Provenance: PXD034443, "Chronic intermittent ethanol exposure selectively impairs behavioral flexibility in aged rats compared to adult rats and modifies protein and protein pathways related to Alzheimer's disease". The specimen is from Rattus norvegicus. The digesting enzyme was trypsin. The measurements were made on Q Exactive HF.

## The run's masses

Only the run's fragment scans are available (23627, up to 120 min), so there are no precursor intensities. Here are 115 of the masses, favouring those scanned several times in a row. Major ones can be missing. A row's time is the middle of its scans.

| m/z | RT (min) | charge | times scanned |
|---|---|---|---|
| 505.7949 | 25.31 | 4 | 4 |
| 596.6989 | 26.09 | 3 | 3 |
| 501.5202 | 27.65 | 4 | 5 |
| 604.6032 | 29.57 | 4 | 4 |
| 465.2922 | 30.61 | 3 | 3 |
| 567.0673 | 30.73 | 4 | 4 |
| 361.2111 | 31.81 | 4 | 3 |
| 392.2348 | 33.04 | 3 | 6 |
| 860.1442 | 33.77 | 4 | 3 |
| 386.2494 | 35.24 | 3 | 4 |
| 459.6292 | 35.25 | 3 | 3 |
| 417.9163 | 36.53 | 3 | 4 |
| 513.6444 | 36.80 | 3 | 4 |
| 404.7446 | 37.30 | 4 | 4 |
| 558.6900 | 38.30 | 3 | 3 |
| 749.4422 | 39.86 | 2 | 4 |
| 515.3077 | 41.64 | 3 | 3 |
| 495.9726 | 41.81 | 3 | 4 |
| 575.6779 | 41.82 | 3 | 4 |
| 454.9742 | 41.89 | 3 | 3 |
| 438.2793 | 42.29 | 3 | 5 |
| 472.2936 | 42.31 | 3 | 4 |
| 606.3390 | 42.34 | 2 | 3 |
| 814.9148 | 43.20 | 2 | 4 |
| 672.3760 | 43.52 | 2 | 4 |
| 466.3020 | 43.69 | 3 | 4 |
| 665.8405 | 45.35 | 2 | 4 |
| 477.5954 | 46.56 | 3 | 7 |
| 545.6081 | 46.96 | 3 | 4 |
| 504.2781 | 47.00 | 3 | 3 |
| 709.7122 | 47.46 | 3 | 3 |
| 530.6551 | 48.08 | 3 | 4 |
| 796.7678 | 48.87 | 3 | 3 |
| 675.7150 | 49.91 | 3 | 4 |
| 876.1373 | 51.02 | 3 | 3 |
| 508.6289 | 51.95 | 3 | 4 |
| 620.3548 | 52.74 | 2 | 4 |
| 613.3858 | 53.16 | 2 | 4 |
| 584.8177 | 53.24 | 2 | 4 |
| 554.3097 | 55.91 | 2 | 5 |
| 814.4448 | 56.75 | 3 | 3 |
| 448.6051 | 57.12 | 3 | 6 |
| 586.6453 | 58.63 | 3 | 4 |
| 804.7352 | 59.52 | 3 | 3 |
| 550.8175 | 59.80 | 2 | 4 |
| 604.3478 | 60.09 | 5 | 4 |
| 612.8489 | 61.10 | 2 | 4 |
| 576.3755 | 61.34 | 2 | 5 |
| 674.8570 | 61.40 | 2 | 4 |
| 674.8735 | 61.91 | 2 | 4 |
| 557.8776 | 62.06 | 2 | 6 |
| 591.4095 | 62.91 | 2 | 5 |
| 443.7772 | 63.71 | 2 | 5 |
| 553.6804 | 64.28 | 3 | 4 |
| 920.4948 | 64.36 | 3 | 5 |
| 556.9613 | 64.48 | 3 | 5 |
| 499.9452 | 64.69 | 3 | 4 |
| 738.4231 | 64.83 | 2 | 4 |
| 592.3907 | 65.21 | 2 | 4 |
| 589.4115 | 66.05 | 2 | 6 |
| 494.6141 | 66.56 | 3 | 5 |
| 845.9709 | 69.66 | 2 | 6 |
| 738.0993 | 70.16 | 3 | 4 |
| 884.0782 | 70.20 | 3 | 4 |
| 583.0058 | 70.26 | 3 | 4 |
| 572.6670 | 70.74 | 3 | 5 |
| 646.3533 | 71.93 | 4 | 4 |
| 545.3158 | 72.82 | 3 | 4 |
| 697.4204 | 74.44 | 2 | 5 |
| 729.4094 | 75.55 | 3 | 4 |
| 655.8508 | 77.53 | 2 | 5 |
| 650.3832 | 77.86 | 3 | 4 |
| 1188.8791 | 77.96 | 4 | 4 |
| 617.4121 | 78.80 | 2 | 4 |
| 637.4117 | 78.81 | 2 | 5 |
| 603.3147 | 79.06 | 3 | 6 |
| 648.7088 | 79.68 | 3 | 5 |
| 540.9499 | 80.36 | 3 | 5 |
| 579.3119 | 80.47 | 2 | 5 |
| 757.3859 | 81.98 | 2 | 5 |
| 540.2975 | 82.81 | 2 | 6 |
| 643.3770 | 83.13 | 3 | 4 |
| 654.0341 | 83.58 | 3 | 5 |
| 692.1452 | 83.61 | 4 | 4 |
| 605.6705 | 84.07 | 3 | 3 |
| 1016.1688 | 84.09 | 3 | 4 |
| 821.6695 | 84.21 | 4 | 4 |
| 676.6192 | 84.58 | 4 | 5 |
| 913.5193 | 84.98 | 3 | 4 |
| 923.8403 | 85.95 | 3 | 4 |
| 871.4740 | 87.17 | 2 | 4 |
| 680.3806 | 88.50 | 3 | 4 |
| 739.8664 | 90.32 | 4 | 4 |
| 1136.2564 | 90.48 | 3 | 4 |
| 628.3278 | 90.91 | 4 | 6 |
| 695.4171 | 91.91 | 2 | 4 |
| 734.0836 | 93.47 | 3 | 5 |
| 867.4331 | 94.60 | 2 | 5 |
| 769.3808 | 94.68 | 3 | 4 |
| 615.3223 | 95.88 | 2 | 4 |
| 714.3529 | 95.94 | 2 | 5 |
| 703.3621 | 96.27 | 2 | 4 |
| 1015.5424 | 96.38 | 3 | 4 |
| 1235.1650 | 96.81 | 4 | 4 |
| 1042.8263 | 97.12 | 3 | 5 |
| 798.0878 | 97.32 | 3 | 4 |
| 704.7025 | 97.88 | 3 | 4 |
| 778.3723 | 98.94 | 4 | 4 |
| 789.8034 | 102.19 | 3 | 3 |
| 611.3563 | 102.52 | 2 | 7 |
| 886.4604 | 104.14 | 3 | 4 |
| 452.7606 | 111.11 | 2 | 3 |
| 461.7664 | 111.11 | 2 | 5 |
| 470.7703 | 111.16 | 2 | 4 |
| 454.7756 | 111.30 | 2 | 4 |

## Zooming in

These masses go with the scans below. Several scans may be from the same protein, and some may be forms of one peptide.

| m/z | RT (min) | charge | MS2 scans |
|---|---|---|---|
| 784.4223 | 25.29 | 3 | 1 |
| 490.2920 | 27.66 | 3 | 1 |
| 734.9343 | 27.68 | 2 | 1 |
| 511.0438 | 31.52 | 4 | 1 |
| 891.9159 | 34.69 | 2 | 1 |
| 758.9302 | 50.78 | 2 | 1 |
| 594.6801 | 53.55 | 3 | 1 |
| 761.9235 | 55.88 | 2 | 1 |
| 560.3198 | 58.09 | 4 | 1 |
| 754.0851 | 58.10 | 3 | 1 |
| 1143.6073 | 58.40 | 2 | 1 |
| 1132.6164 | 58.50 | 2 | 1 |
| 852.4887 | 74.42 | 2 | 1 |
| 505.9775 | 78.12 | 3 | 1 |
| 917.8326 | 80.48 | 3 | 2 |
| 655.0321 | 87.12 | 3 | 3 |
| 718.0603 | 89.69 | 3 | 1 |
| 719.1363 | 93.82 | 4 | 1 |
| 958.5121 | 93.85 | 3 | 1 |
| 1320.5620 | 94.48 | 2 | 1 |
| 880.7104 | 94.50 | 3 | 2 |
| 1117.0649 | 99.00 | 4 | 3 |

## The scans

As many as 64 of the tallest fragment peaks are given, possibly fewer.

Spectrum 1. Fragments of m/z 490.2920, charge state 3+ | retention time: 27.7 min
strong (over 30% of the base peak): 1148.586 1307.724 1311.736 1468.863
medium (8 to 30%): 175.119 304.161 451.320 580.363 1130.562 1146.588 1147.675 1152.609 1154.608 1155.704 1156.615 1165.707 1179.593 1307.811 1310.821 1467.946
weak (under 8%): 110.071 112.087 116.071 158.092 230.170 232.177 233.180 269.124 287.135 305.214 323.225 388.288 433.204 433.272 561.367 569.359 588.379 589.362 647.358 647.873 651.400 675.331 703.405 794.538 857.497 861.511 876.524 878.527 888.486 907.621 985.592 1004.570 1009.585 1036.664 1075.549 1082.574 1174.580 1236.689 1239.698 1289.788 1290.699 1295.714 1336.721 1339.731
Shortlist: {"(+304.21)-GK(+304.21)LEEER": "90%"}
Protein: Guanine nucleotide-binding protein subunit beta-5 (Gnb5, P62882) (or a close relative)
Peak identities: imm(R-17) 112.09; y1-17 158.09; y1 175.12; y2-17 287.14; y2 304.16; whole tag 305.21; y3 433.20; b6(2+) 647.87; y5 675.33; b2 794.54; b3 907.62; b4 1036.66; b5 1165.71; precursor 1468.86

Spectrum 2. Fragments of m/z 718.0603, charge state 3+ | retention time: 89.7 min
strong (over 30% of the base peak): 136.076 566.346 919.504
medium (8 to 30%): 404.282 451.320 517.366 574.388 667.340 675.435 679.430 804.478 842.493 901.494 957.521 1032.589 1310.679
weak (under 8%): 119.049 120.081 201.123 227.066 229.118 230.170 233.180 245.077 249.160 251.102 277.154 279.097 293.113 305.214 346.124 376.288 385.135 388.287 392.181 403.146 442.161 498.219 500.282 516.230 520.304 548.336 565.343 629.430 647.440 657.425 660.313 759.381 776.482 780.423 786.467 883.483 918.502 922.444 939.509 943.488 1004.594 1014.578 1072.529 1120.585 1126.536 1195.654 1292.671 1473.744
Shortlist: {"(+304.21)-VLGTEDLYDYIDK(+304.21)": "99%"}
Protein: Casein kinase II subunit alpha (Csnk2a1, P19139)
Peak identities: imm(Y) 136.08; int(DL-28) 201.12; int(ED-18) 227.07; int(DL) 229.12; int(ED) 245.08; int(LY-28) 249.16; int(YD-28) 251.10; int(LY) 277.15; int(YD) 279.10; whole tag 305.21; int(TED) 346.12; a1 376.29; int(DLY) 392.18; int(GTED) 403.15; b1 404.28; int(YDY) 442.16; y1 451.32; b2 517.37; y2-18 548.34; y2 566.35; b3 574.39; a4 647.44; b4-18 657.43; b4 675.44; y3 679.43; a5 776.48; b5-18 786.47; b5 804.48; y4 842.49; b6-18 901.49; b6 919.50; y5-18 939.51; y5 957.52; a7 1004.59; b7-18 1014.58; b7 1032.59; y6 1120.59; b8 1195.65; b9-18 1292.67; b9 1310.68; b10 1473.74

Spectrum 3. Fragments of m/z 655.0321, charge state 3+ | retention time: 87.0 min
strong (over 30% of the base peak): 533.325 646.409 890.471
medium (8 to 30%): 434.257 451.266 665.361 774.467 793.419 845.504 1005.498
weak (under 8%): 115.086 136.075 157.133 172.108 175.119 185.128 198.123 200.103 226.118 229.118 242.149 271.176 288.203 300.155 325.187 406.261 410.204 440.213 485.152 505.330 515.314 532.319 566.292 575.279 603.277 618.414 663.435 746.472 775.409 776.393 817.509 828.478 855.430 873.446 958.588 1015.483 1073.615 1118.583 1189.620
Shortlist: {"(+304.21)-EVLQALDPQVDYLR": "99%"}
Protein: Microtubule-actin cross-linking factor 1 (Macf1, D3ZHV2)
Peak identities: imm(Y) 136.08; int(AL-28) 157.13; int(QA-28) 172.11; y1 175.12; int(AL) 185.13; int(PQ-28) 198.12; int(QA) 200.10; int(PQ) 226.12; int(LD) 229.12; int(LQ) 242.15; y2-17 271.18; y2 288.20; int(ALD) 300.16; int(PQV) 325.19; a1 406.26; b1 434.26; int(DPQV) 440.21; y3 451.27; a2 505.33; b2-18 515.31; b2 533.33; y4 566.29; int(PQVDY) 603.28; a3 618.41; b3 646.41; y5 665.36; a4 746.47; b4 774.47; y6-18 775.41; y6-17 776.39; y6 793.42; a5 817.51; b5-17 828.48; b5 845.50; y7-17 873.45; y7 890.47; b6 958.59; y8 1005.50; b7 1073.62; y9 1118.58; y10 1189.62

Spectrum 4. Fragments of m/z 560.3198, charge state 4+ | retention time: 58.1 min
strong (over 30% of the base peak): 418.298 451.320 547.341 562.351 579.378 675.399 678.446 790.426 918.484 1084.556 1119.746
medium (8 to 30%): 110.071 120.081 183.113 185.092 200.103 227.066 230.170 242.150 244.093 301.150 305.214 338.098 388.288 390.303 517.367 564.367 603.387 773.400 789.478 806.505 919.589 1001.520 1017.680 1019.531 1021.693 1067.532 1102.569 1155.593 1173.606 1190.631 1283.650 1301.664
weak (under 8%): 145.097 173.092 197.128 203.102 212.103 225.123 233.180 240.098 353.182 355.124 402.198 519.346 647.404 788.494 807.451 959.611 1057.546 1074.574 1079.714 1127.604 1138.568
Shortlist: {"(+304.21)-LEQDQTTAQLQVQK(+304.21)": "99%"}
Protein: Microtubule-actin cross-linking factor 1 (Macf1, D3ZHV2)
Peak identities: int(TA-28) 145.10; int(TA) 173.09; int(TT-18) 185.09; int(AQ) 200.10; int(TT) 203.10; int(QL) 242.15; int(QD) 244.09; int(TAQ) 301.15; whole tag 305.21; a1 390.30; int(QTTA) 402.20; b1 418.30; y1 451.32; a2 519.35; b2 547.34; y2-17 562.35; y2 579.38; a3 647.40; b3 675.40; y3 678.45; b4-17 773.40; y4-18 788.49; y4-17 789.48; b4 790.43; y4 806.51; b5 918.48; y5 919.59; b6-18 1001.52; b6 1019.53; b7-18 1102.57; b8-18 1173.61; b9-18 1301.66

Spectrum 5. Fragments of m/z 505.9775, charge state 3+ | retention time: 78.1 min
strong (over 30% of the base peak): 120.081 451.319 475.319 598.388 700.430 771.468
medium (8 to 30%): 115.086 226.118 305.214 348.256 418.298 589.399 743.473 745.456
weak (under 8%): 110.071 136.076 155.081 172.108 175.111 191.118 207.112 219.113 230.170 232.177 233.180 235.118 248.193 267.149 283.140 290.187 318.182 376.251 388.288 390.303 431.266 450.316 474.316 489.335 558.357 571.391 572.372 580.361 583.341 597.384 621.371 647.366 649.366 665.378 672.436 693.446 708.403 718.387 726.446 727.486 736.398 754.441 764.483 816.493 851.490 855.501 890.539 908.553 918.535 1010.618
Shortlist: {"(+304.21)-LGPQAFFK(+304.21)": "99%"}
Protein: Mitochondrial dicarboxylate carrier (Slc25a10, O89035)
Peak identities: imm(F) 120.08; int(GP) 155.08; int(AF-28) 191.12; int(AF) 219.11; int(PQ) 226.12; int(GPQ) 283.14; whole tag 305.21; a1 390.30; b1 418.30; y1 451.32; b2 475.32; b3 572.37; y2 598.39; a4 672.44; b4 700.43; a5 743.47; y3 745.46; b5-17 754.44; b5 771.47; y4 816.49; a6 890.54; b6 918.54

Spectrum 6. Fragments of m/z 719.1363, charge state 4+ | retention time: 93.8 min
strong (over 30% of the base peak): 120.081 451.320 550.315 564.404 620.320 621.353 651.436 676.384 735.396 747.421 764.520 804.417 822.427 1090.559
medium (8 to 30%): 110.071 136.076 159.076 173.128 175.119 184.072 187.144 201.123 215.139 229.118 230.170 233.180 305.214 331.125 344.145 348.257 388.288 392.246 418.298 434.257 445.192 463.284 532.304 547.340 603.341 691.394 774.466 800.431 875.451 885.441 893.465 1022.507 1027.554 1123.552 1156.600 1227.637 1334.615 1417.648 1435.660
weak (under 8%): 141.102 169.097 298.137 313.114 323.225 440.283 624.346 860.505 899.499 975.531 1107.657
Shortlist: {"(+304.21)-SASANSAETGGDTVTLDDILSLK(+304.21)": "99%"}
Protein: Transcription factor 20 (Tcf20, A0A8I5YBI4)
Peak identities: int(AS) 159.08; int(TV-28) 173.13; int(TL-28) 187.14; int(TV) 201.12; int(TL) 215.14; int(LD) 229.12; whole tag 305.21; int(TGGD) 331.13; int(LDD) 344.15; b1 392.25; int(TLDD) 445.19; y1 451.32; b2 463.28; b3-18 532.30; b3 550.32; y2 564.40; b4-18 603.34; b4 621.35; y3 651.44; b5 735.40; y4 764.52; b6-18 804.42; b6 822.43; b7-18 875.45; b7 893.47; b8 1022.51; y7 1107.66; b9 1123.55; b12-18 1334.62; b13-18 1435.66

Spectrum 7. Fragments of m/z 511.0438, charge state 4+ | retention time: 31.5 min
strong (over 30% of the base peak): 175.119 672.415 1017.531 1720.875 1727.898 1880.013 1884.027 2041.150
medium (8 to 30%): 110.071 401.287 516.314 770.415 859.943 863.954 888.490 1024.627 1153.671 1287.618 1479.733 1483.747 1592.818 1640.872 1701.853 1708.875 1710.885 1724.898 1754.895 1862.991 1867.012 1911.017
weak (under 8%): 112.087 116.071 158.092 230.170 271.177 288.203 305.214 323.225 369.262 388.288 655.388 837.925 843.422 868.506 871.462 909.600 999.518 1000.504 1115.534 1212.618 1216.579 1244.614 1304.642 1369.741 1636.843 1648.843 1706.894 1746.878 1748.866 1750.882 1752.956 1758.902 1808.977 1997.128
Shortlist: {"(+304.21)-K(+304.21)ATDETDRDIIR": "99%"}
Protein: Microtubule-actin cross-linking factor 1 (Macf1, D3ZHV2)
Peak identities: imm(R-17) 112.09; y1-17 158.09; y1 175.12; y2-17 271.18; y2 288.20; whole tag 305.21; b1(2+) 369.26; y3 401.29; y4 516.31; y5-17 655.39; y5 672.42; y6-17 770.42; y7-17 871.46; y7 888.49; b3 909.60; y8-18 999.52; y8-17 1000.50; y8 1017.53; b4 1024.63; y9-17 1115.53; b5 1153.67; y10-17 1216.58; y11-17 1287.62; y11 1304.64; b7 1369.74; b9 1640.87; precursor 2041.15

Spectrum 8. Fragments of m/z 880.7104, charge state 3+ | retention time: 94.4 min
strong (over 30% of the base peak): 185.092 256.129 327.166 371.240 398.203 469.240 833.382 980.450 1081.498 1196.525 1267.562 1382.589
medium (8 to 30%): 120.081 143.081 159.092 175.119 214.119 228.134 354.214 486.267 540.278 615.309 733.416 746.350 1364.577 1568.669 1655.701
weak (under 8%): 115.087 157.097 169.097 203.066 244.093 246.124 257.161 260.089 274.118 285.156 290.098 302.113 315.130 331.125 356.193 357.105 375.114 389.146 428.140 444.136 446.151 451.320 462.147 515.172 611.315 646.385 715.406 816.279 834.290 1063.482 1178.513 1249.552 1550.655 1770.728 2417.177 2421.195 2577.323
Shortlist: {"(+42.01)-AAAAAAAAGDSDSWDADTFSMEDPVR": "99%"}
Protein: Eukaryotic translation initiation factor 3 subunit J (Eif3j, A0JPM9)
Peak identities: int(AA-28) 115.09; imm(F) 120.08; int(AA) 143.08; a2 157.10; imm(W) 159.09; y1 175.12; b2 185.09; int(DS) 203.07; int(AAA) 214.12; a3 228.13; int(AGD) 244.09; int(SW-28) 246.12; b3 256.13; y2-17 257.16; int(GDS) 260.09; int(SW) 274.12; int(AAAA) 285.16; int(SDS) 290.10; int(WD) 302.11; int(AAGD) 315.13; b4 327.17; int(AGDS) 331.13; y3-17 354.21; y3 371.24; int(GDSD) 375.11; int(DSW) 389.15; b5 398.20; b6 469.24; y4 486.27; b7 540.28; b8 611.32; y5 615.31; y6 746.35; y7 833.38; y8 980.45; y9-18 1063.48; y9 1081.50; y10-18 1178.51; y10 1196.53; y11-18 1249.55; y11 1267.56; y12-18 1364.58; y12 1382.59; y13-18 1550.66; y13 1568.67; y14 1655.70; y15 1770.73

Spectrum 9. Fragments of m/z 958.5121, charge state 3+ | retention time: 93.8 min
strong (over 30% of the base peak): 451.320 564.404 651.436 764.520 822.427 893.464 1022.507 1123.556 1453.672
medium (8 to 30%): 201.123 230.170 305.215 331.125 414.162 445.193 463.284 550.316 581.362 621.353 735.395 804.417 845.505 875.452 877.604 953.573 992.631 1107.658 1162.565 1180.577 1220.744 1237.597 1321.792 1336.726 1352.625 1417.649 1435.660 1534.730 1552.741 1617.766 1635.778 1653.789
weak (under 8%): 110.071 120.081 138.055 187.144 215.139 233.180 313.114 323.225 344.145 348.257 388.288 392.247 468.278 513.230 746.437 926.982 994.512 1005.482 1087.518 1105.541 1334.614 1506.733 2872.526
The same neutral mass as scan 6, in a different charge state and at about the same time. Recurring here: that scan's b7, b8, b9, y1, y2, y3, y4 and y7.
Shortlist: {"(+304.21)-SASANSAETGGDTVTLDDILSLK(+304.21)": "99%"}
Protein: Transcription factor 20 (Tcf20, A0A8I5YBI4)
Peak identities: int(TL-28) 187.14; int(TV) 201.12; int(TL) 215.14; whole tag 305.22; int(TGGD) 331.13; int(LDD) 344.15; b1 392.25; int(TLDD) 445.19; y1 451.32; b2 463.28; b3 550.32; y2 564.40; b4 621.35; y3 651.44; b5 735.40; y4 764.52; b6-18 804.42; b6 822.43; b7-18 875.45; y5 877.60; b7 893.46; y6 992.63; a8 994.51; b8-17 1005.48; b8 1022.51; b9-18 1105.54; y7 1107.66; b9 1123.56; b10-18 1162.57; b10 1180.58; y8 1220.74; b11 1237.60; y9 1321.79; b12-18 1334.61; b12 1352.63; b13-18 1435.66; b13 1453.67; b14-18 1534.73; b14 1552.74; b15-18 1635.78; b15 1653.79

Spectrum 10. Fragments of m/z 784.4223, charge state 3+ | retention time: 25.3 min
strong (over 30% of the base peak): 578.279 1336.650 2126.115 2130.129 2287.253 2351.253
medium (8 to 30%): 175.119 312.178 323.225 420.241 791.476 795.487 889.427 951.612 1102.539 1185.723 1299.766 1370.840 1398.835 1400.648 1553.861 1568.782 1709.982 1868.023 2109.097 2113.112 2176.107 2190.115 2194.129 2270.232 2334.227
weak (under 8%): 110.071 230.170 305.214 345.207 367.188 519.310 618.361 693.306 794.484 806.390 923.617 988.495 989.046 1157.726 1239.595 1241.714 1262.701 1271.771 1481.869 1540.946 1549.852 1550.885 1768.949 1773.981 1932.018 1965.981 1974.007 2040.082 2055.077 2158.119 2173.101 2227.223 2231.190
Shortlist: {"(+304.21)-DVK(+304.21)PHNVM(+15.99)IDHEHR": "99%"}
Protein: Casein kinase II subunit alpha (Csnk2a1, P19139)
Peak identities: imm(H) 110.07; y1 175.12; whole tag 305.21; y2 312.18; b1 420.24; b2 519.31; y4 578.28; y5 693.31; y6 806.39; y7-64 889.43; a3 923.62; b3 951.61; y8-64 988.50; y9-64 1102.54; a5 1157.73; b5 1185.72; y10-64 1239.60; a6 1271.77; b6 1299.77; y11-64 1336.65; a7 1370.84; b7 1398.84; y11 1400.65; b8-64 1481.87; b10-64 1709.98; y12-64 1768.95; b10 1773.98; y13-64 1868.02; y13 1932.02; b12 2040.08; precursor 2351.25

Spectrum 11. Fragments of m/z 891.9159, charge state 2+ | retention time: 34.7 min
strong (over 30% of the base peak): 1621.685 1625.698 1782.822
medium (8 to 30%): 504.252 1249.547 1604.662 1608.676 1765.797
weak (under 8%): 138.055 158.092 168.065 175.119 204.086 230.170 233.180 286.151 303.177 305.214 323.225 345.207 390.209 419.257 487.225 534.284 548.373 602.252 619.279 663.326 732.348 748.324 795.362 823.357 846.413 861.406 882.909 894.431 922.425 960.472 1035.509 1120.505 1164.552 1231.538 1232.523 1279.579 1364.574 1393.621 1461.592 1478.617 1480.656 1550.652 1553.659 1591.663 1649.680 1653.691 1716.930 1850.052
Shortlist: {"(+304.21)-NDEC(+57.02)VLEDNSQR": "99%"}
Protein: Microtubule-actin cross-linking factor 1 (Macf1, D3ZHV2)
Peak identities: y1-17 158.09; y1 175.12; y2-17 286.15; y2 303.18; whole tag 305.21; y3 390.21; b1 419.26; y4-17 487.23; y4 504.25; b2 534.28; y5-17 602.25; y5 619.28; b3 663.33; y6 748.32; a4 795.36; b4 823.36; y7 861.41; precursor-18(2+) 882.91; a5 894.43; b5 922.43; y8 960.47; b6 1035.51; y9 1120.51; b7 1164.55; y10-18 1231.54; y10-17 1232.52; y10 1249.55; b8 1279.58; y11 1364.57; b9 1393.62; b10 1480.66; precursor 1782.82

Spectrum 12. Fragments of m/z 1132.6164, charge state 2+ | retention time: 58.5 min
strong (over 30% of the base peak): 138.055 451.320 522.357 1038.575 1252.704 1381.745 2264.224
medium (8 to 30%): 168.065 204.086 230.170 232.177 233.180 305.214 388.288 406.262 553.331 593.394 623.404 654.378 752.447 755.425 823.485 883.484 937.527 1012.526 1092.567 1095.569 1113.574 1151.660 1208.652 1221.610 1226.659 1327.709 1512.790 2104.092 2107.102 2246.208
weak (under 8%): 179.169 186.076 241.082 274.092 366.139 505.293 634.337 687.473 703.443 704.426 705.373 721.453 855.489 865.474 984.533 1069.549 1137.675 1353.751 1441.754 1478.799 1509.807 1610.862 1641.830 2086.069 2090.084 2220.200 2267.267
Shortlist: {"(+304.21)-TFTTQETITNAETAK(+304.21)": "99%"}
Protein: Glucose-6-phosphate isomerase (Gpi, Q6P6V0)
Peak identities: whole tag 305.21; b1 406.26; y1 451.32; y2 522.36; b2 553.33; y3 623.40; b3 654.38; y4 752.45; b4 755.43; y5 823.49; a5 855.49; b5-18 865.47; b5 883.48; y6 937.53; a6 984.53; b6 1012.53; y7 1038.58; b7-18 1095.57; b7 1113.57; y8 1151.66; b8-18 1208.65; b8 1226.66; y9 1252.70; b9 1327.71; y10 1381.75; b10 1441.75; y11 1509.81; b11 1512.79; y12 1610.86; b12 1641.83; precursor 2264.22

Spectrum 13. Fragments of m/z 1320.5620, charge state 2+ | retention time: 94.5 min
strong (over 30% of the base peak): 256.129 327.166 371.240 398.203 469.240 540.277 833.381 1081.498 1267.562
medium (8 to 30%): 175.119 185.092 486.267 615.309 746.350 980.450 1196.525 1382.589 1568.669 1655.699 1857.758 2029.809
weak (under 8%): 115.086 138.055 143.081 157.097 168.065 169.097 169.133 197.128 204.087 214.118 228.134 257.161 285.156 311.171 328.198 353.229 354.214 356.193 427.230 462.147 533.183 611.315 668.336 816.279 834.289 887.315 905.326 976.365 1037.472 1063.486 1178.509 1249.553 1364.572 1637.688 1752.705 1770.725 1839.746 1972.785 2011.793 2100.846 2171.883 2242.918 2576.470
The same neutral mass as scan 8, at another charge and at about the same time. Recurring here: that scan's y8, y9, y10, y11, y12, y13, y14 and y15.
Shortlist: {"(+42.01)-AAAAAAAAGDSDSWDADTFSMEDPVR": "99%"}
Protein: Eukaryotic translation initiation factor 3 subunit J (Eif3j, A0JPM9)
Peak identities: int(AA-28) 115.09; int(AA) 143.08; a2 157.10; int(PV-28) 169.13; y1 175.12; b2 185.09; int(PV) 197.13; int(AAA) 214.12; a3 228.13; b3 256.13; y2-17 257.16; int(AAAA) 285.16; b4 327.17; y3-18 353.23; y3-17 354.21; y3 371.24; b5 398.20; b6 469.24; y4 486.27; b7 540.28; b8 611.32; y5 615.31; b9 668.34; y6 746.35; y7 833.38; y8 980.45; y9-18 1063.49; y9 1081.50; y10-18 1178.51; y10 1196.53; y11-18 1249.55; y11 1267.56; y12-18 1364.57; y12 1382.59; y13 1568.67; y14-18 1637.69; y14 1655.70; y15-18 1752.71; y15 1770.73; y16-18 1839.75; y16 1857.76; y17 1972.79; y18-18 2011.79; y18 2029.81; y19 2100.85; y20 2171.88; y21 2242.92

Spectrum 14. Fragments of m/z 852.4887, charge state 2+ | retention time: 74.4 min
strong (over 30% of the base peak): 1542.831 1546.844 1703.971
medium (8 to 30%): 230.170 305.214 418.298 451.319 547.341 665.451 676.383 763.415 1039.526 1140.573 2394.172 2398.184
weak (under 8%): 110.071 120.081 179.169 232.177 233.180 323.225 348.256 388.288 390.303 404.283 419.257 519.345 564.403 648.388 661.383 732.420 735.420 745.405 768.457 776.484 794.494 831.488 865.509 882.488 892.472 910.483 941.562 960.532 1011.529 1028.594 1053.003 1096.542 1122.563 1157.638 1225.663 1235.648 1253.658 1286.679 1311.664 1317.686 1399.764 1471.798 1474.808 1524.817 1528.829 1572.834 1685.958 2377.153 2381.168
Shortlist: {"(+304.21)-LEESFETLK(+304.21)": "99%"}
Protein: Transmembrane and coiled-coil domain family 1 (Tmcc1, D3ZH14)
Peak identities: imm(F) 120.08; whole tag 305.21; a1 390.30; b1 418.30; y1 451.32; a2 519.35; b2 547.34; y2 564.40; a3 648.39; y3 665.45; b3 676.38; a4 735.42; b4-18 745.41; b4 763.42; y4-18 776.48; y4 794.49; a5 882.49; b5-18 892.47; b5 910.48; y5 941.56; a6 1011.53; y6 1028.59; b6 1039.53; b7-18 1122.56; b7 1140.57; y7 1157.64; a8 1225.66; b8-18 1235.65; b8 1253.66; y8 1286.68; precursor 1703.97

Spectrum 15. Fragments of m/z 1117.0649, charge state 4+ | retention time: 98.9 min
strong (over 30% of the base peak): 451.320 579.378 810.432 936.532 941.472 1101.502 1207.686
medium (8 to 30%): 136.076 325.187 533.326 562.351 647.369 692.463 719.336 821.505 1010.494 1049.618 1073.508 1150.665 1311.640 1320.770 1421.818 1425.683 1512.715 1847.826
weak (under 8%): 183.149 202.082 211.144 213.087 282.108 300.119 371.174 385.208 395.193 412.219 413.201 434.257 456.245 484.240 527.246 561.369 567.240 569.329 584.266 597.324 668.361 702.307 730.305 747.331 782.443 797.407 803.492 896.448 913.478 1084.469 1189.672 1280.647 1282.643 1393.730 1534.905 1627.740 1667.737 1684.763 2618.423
Shortlist: {"(+304.21)-EVNYMC(+57.02)PLNSDGYPDSLALANNSTLTIGTIDEIQK(+304.21)": "99%"}
Protein: a variant or close relative of DNA damage-binding protein 1 (Ddb1, Q9ESW0)
Peak identities: imm(Y) 136.08; int(PL-28) 183.15; int(NS) 202.08; int(PL) 211.14; int(PD) 213.09; int(PDS-18) 282.11; int(PDS) 300.12; int(PLN) 325.19; int(C(+57.02)PL) 371.17; int(PLNS) 412.22; int(PDSL) 413.20; b1 434.26; y1 451.32; int(PDSLA) 484.24; int(PLNSD) 527.25; b2 533.33; y2-18 561.37; y2-17 562.35; y2 579.38; int(PLNSDG) 584.27; int(PDSLAL) 597.32; b3 647.37; y3 692.46; a4 782.44; y4-18 803.49; b4 810.43; y4 821.51; a5 913.48; y5 936.53; b5 941.47; y6 1049.62; a6 1073.51; b6-17 1084.47; b6 1101.50; y7 1150.67; y8-18 1189.67; y8 1207.69; b8 1311.64; y9 1320.77; y10 1421.82; b9 1425.68; b10 1512.72; y11 1534.91; b11 1627.74; b12-17 1667.74; b12 1684.76; b13 1847.83; y22 2618.42

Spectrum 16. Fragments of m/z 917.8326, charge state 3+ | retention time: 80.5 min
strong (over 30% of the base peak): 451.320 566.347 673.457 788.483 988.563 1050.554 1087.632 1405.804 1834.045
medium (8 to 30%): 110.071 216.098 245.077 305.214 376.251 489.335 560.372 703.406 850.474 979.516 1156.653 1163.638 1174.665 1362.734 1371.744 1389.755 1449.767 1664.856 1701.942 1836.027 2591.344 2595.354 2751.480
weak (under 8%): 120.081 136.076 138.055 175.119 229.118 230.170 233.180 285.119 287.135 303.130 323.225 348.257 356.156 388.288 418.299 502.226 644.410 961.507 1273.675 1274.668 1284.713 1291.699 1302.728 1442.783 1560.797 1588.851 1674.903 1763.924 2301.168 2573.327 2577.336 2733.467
Shortlist: {"(+304.21)-ALALDEAVSQSAQIAEFHDK(+304.21)": "99%"}
Protein: Microtubule-actin cross-linking factor 1 (Macf1, D3ZHV2)
Peak identities: imm(H) 110.07; imm(F) 120.08; int(SQ) 216.10; int(LD) 229.12; int(DE) 245.08; int(SQS-18) 285.12; int(QSA) 287.14; int(SQS) 303.13; whole tag 305.21; a1 348.26; b1 376.25; y1 451.32; b2 489.34; b3 560.37; y2 566.35; b4 673.46; y3 703.41; b5 788.48; y4 850.47; y5-18 961.51; y5 979.52; b7 988.56; y6 1050.55; b8 1087.63; b9-18 1156.65; y7 1163.64; b9 1174.67; y8-18 1273.68; y8-17 1274.67; b10-18 1284.71; y8 1291.70; b10 1302.73; y9 1362.73; b11-18 1371.74; b11 1389.76; b12-18 1442.78; y10 1449.77; y11-17 1560.80; b13 1588.85; y12 1664.86; b14 1701.94; y13 1763.92; b19 2301.17; precursor 2751.48

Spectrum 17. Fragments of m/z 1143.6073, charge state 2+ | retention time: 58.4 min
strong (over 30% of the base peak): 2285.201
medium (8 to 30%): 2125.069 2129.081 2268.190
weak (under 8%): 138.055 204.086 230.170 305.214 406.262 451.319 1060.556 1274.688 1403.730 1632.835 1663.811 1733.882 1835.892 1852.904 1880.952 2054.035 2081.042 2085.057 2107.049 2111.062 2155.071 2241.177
Shortlist: {"(+304.21)-TFTTQETITNAETAK(+304.21) with a sodium ion in place of a proton (+21.982 Da); the site is not settled": "40%"}
Protein: Glucose-6-phosphate isomerase (Gpi, Q6P6V0), if the peptide is right
Peak identities: whole tag 305.21; b1 406.26; y1 451.32; y7 1060.56; y9 1274.69; y10 1403.73; y12 1632.84; b12 1663.81; y13 1733.88; b14 1835.89; y14 1880.95

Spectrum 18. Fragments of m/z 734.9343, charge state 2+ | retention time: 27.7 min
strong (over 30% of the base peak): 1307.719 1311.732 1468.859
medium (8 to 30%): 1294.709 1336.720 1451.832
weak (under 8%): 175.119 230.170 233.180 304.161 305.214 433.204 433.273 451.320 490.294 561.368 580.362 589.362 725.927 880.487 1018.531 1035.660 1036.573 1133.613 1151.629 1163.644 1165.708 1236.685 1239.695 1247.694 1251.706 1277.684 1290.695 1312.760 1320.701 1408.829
Same neutral mass as scan 1, in a different charge state and at about the same time. Shared peaks include scan 1's b5, y1, y2 and y3.
Shortlist: {"(+304.21)-GK(+304.21)LEEER": "90%"}
Protein: Guanine nucleotide-binding protein subunit beta-5 (Gnb5, P62882) (or a close relative)
Peak identities: y1 175.12; y2 304.16; whole tag 305.21; y3 433.20; precursor-18(2+) 725.93; b5 1165.71; precursor 1468.86

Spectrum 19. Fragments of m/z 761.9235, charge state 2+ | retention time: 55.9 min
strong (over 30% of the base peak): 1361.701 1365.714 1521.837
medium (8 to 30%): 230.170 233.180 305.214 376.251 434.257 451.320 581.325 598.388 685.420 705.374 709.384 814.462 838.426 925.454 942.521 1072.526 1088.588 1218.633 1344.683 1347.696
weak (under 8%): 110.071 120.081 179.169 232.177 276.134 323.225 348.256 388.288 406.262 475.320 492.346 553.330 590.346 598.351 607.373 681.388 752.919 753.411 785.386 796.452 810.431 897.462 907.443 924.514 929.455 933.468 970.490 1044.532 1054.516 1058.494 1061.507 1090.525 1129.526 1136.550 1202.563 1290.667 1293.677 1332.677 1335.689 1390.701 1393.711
Shortlist: {"(+304.21)-EFQESFK(+304.21)": "99%"}
Protein: Microtubule-actin cross-linking factor 1 (Macf1, D3ZHV2)
Peak identities: imm(F) 120.08; whole tag 305.21; a1 406.26; b1 434.26; y1 451.32; a2 553.33; b2 581.33; y2 598.39; a3 681.39; y3 685.42; b3 709.38; precursor-18(2+) 752.92; precursor-17(2+) 753.41; y4-18 796.45; a4 810.43; y4 814.46; b4 838.43; a5 897.46; b5-18 907.44; y5-18 924.51; b5 925.45; y5 942.52; a6 1044.53; b6-18 1054.52; b6 1072.53

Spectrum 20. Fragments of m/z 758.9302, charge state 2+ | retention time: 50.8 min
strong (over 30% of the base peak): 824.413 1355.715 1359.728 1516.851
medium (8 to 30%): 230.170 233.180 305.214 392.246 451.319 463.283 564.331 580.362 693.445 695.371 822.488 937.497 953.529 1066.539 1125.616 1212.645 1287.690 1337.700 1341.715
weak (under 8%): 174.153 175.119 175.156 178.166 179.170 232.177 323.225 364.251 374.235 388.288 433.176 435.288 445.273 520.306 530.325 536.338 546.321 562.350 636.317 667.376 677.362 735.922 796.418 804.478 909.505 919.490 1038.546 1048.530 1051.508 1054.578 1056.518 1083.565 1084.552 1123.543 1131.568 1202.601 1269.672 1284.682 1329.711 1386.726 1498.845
Shortlist: {"(+304.21)-SATMELEK(+304.21)": "99%"}
Protein: Microtubule-actin cross-linking factor 1 (Macf1, D3ZHV2)
Peak identities: whole tag 305.21; a1 364.25; b1 392.25; int(ATME) 433.18; a2 435.29; b2-18 445.27; y1 451.32; b2 463.28; a3 536.34; b3-18 546.32; y2-18 562.35; b3 564.33; y2 580.36; a4 667.38; b4-18 677.36; y3 693.45; b4 695.37; a5 796.42; y4-18 804.48; y4 822.49; b5 824.41; a6 909.51; b6-18 919.49; b6 937.50; y5 953.53; a7 1038.55; b7-18 1048.53; y6 1054.58; b7 1066.54; y7 1125.62; precursor 1516.85

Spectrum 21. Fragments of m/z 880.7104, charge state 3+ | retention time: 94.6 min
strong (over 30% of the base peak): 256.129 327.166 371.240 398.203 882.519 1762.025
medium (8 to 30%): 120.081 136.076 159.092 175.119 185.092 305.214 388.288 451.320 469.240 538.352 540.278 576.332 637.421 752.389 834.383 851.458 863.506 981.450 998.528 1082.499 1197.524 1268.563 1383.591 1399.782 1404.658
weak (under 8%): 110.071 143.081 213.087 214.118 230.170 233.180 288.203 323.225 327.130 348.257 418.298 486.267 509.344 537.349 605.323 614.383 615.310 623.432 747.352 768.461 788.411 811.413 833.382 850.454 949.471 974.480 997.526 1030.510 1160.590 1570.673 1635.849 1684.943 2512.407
The same precursor as scan 8 and at about the same time. Recurring here: that scan's b5, b6, b7, y1, y3, y4, y5 and y7.
Shortlist: {"(+42.01)-AAAAAAAAGDSDSWDADTFSMEDPVR": "90%"}
Protein: Eukaryotic translation initiation factor 3 subunit J (Eif3j, A0JPM9)
Peak identities: imm(F) 120.08; imm(W) 159.09; y1 175.12; b2 185.09; int(AAA) 214.12; b3 256.13; b4 327.17; y3 371.24; b5 398.20; b6 469.24; y4 486.27; b7 540.28; y5 615.31; y7 833.38

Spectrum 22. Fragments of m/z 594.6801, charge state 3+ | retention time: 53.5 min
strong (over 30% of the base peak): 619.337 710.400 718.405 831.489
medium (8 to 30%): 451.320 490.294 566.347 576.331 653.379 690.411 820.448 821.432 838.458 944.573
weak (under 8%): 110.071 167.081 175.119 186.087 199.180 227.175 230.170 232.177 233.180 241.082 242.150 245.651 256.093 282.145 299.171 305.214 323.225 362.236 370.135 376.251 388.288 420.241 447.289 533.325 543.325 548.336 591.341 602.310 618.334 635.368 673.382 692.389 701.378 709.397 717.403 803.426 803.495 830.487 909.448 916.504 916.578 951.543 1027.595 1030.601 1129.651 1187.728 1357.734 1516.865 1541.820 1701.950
Shortlist: {"(+304.21)-GQEVLLQGSDK(+304.21)": "99%"}
Protein: MAM domain-containing glycosylphosphatidylinositol anchor protein 2 (Mdga2, P60756)
Peak identities: int(QG) 186.09; int(LL-28) 199.18; int(LL) 227.18; int(LQ) 242.15; int(LQG) 299.17; whole tag 305.21; b1 362.24; y1 451.32; b2 490.29; y2-18 548.34; y2 566.35; a3 591.34; b3-17 602.31; b3 619.34; y3-18 635.37; y3 653.38; a4 690.41; y4-18 692.39; b4-17 701.38; y4 710.40; b4 718.41; a5 803.50; y5-18 820.45; y5-17 821.43; b5 831.49; y5 838.46; a6 916.58; b6 944.57; y6 951.54; b8 1129.65

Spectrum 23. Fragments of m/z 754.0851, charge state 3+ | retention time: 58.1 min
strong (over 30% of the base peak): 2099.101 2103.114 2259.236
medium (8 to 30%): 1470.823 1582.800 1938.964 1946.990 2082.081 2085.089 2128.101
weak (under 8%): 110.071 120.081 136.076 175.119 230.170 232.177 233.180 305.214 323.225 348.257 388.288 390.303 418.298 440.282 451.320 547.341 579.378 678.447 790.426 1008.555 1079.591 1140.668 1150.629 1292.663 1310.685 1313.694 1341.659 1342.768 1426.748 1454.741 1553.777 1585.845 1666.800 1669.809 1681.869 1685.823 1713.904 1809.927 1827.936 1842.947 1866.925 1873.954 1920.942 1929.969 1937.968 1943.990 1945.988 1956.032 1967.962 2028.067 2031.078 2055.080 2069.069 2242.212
Shortlist: unassigned

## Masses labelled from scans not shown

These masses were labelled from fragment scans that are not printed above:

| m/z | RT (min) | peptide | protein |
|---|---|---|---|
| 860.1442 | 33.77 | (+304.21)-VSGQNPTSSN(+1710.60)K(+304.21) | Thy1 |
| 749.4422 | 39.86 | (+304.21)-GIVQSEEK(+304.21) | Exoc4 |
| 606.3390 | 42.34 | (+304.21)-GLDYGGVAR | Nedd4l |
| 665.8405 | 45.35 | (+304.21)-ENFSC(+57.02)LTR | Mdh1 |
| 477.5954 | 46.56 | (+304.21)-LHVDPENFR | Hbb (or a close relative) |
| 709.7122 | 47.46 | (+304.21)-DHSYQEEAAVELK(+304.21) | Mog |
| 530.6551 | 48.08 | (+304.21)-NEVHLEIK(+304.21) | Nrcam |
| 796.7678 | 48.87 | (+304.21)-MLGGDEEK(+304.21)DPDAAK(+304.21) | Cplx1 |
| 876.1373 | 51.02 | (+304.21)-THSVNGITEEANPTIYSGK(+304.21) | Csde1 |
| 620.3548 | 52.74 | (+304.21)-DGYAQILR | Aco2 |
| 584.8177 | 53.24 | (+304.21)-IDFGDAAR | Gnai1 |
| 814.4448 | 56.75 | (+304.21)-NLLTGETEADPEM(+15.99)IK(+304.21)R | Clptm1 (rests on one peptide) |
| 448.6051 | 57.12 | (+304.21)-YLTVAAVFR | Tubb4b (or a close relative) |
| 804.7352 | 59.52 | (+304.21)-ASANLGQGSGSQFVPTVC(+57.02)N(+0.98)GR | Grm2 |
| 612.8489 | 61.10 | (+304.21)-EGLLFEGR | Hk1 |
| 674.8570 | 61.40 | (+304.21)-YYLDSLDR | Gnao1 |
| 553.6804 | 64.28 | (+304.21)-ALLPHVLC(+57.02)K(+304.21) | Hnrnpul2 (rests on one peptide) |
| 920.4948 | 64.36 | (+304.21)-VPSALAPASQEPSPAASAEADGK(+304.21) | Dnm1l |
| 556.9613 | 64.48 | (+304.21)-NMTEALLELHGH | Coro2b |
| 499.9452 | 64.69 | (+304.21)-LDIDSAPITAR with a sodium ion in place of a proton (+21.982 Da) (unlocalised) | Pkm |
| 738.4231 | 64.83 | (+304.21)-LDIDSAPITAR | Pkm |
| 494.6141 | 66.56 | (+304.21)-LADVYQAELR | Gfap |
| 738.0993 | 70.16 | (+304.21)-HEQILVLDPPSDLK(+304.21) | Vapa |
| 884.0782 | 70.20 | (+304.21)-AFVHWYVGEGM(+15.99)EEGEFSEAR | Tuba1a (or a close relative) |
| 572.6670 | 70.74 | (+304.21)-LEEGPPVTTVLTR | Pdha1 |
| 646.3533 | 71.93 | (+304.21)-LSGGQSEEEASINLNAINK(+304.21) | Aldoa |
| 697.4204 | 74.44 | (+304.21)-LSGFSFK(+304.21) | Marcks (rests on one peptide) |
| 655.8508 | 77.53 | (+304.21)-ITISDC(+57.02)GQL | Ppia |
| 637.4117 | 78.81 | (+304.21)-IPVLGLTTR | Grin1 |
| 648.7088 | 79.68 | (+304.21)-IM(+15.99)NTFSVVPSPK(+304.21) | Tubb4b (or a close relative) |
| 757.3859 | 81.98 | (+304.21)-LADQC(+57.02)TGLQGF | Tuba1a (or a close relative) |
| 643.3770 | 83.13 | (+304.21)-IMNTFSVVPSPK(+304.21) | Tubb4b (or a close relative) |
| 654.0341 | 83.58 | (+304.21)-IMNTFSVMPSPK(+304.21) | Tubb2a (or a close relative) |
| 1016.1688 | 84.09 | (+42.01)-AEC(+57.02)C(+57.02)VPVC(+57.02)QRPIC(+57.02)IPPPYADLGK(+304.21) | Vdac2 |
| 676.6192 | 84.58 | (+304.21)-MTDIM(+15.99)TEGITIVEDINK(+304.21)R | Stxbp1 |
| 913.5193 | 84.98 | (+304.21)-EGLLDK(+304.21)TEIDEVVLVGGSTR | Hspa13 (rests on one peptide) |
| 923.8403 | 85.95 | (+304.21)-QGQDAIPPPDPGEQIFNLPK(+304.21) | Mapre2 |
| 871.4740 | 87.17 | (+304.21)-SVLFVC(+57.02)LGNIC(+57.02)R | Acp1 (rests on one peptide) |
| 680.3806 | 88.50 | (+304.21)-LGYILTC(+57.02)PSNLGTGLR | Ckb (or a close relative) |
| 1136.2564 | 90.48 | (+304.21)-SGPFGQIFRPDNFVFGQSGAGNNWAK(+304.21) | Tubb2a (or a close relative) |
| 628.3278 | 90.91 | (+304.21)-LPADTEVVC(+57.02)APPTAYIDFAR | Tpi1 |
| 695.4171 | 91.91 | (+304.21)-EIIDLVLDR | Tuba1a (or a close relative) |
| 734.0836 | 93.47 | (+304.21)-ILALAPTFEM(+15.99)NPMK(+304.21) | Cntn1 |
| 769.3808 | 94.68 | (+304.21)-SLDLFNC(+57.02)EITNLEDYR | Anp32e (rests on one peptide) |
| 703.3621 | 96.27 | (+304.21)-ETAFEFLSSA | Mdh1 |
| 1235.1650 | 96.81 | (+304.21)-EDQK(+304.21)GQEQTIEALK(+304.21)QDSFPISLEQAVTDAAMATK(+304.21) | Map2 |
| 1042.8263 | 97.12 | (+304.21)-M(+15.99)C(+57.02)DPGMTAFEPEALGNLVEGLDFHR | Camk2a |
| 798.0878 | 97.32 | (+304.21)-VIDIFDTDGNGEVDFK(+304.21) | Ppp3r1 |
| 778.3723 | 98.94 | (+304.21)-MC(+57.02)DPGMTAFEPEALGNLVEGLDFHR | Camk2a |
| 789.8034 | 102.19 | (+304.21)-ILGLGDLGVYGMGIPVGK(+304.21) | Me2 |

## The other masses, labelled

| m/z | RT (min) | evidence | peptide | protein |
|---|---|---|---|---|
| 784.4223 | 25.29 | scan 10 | (+304.21)-DVK(+304.21)PHNVM(+15.99)IDHEHR | Csnk2a1 |
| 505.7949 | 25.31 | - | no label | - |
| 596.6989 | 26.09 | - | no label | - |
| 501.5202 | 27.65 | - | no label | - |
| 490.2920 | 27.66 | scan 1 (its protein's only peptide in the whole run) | (+304.21)-GK(+304.21)LEEER | Gnb5 (or a close relative) (rests on one peptide) |
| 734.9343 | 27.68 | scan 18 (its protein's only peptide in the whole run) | (+304.21)-GK(+304.21)LEEER | Gnb5 (or a close relative) (rests on one peptide) |
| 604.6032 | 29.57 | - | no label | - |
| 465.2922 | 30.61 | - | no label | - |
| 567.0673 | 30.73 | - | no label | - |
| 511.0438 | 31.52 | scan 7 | (+304.21)-K(+304.21)ATDETDRDIIR | Macf1 |
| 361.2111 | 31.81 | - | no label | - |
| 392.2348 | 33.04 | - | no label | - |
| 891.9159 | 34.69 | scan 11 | (+304.21)-NDEC(+57.02)VLEDNSQR | Macf1 |
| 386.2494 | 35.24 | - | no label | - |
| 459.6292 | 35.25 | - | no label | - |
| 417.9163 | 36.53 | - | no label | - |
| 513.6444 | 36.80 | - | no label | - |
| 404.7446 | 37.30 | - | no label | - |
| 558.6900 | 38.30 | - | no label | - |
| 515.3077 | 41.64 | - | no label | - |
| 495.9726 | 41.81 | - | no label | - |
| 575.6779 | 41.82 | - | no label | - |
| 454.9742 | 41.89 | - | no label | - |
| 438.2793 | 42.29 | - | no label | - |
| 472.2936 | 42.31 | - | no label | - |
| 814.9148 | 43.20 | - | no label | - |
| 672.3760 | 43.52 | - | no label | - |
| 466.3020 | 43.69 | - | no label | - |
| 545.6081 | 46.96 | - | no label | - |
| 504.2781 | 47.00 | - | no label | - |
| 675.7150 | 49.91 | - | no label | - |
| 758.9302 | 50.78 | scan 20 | (+304.21)-SATMELEK(+304.21) | Macf1 |
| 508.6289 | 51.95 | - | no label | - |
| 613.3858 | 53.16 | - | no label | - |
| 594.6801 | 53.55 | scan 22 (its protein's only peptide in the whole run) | (+304.21)-GQEVLLQGSDK(+304.21) | Mdga2 (rests on one peptide) |
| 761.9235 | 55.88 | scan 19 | (+304.21)-EFQESFK(+304.21) | Macf1 |
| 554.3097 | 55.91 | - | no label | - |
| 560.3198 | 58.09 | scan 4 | (+304.21)-LEQDQTTAQLQVQK(+304.21) | Macf1 |
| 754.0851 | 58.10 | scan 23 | no label | - |
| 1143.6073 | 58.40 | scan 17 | (+304.21)-TFTTQETITNAETAK(+304.21) + a sodium ion in place of a proton (+21.982 Da) (site open) (only a guess) | Gpi, if the peptide is right |
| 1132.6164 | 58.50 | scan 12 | (+304.21)-TFTTQETITNAETAK(+304.21) | Gpi |
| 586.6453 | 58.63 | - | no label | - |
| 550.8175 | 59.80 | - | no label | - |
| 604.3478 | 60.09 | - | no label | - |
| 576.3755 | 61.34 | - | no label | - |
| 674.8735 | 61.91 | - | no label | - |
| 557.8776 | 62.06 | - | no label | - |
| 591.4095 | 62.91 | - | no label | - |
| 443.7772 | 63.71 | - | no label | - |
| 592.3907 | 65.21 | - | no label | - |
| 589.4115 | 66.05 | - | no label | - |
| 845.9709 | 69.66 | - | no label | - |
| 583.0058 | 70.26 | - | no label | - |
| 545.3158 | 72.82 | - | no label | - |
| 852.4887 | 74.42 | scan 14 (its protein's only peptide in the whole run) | (+304.21)-LEESFETLK(+304.21) | Tmcc1 (rests on one peptide) |
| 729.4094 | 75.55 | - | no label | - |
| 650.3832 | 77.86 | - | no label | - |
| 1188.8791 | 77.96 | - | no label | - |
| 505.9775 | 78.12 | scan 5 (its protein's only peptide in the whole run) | (+304.21)-LGPQAFFK(+304.21) | Slc25a10 (rests on one peptide) |
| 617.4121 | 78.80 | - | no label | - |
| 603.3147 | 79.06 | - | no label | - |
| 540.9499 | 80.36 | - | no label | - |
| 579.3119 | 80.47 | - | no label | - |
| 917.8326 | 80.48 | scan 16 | (+304.21)-ALALDEAVSQSAQIAEFHDK(+304.21) | Macf1 |
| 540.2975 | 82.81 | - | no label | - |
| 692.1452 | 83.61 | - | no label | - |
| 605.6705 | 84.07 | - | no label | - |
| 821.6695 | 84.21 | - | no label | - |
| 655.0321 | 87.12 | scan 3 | (+304.21)-EVLQALDPQVDYLR | Macf1 |
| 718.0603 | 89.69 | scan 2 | (+304.21)-VLGTEDLYDYIDK(+304.21) | Csnk2a1 |
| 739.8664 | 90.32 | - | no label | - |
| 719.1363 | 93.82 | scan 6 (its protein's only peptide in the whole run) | (+304.21)-SASANSAETGGDTVTLDDILSLK(+304.21) | Tcf20 (rests on one peptide) |
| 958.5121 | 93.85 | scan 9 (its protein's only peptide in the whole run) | (+304.21)-SASANSAETGGDTVTLDDILSLK(+304.21) | Tcf20 (rests on one peptide) |
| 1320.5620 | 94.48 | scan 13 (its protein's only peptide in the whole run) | (+42.01)-AAAAAAAAGDSDSWDADTFSMEDPVR | Eif3j (rests on one peptide) |
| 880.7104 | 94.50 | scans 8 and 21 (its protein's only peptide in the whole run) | (+42.01)-AAAAAAAAGDSDSWDADTFSMEDPVR | Eif3j (rests on one peptide) |
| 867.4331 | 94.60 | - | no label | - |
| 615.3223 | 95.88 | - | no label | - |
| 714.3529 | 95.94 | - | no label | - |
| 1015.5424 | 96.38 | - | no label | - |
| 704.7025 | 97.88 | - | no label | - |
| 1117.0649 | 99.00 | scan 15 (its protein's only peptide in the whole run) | (+304.21)-EVNYMC(+57.02)PLNSDGYPDSLALANNSTLTIGTIDEIQK(+304.21) | a variant or close relative of Ddb1 (rests on one peptide) |
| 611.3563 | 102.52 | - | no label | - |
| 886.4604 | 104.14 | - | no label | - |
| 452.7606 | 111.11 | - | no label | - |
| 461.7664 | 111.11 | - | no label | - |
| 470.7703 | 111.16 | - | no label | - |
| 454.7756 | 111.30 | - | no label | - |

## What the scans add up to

- Scans 2 and 10: 2 peptides of Casein kinase II subunit alpha (Csnk2a1, P19139). These scans cover residues 156-169 and 248-260 of its 391 residues.
- Scans 3, 4, 7, 11, 16, 19 and 20: 7 peptides of Microtubule-actin cross-linking factor 1 (Macf1, D3ZHV2). These scans cover residues 889-900, 2952-2958, 2995-3008, 3744-3757, 3922-3941, 3978-3985 and 4225-4236 of its 5430 residues.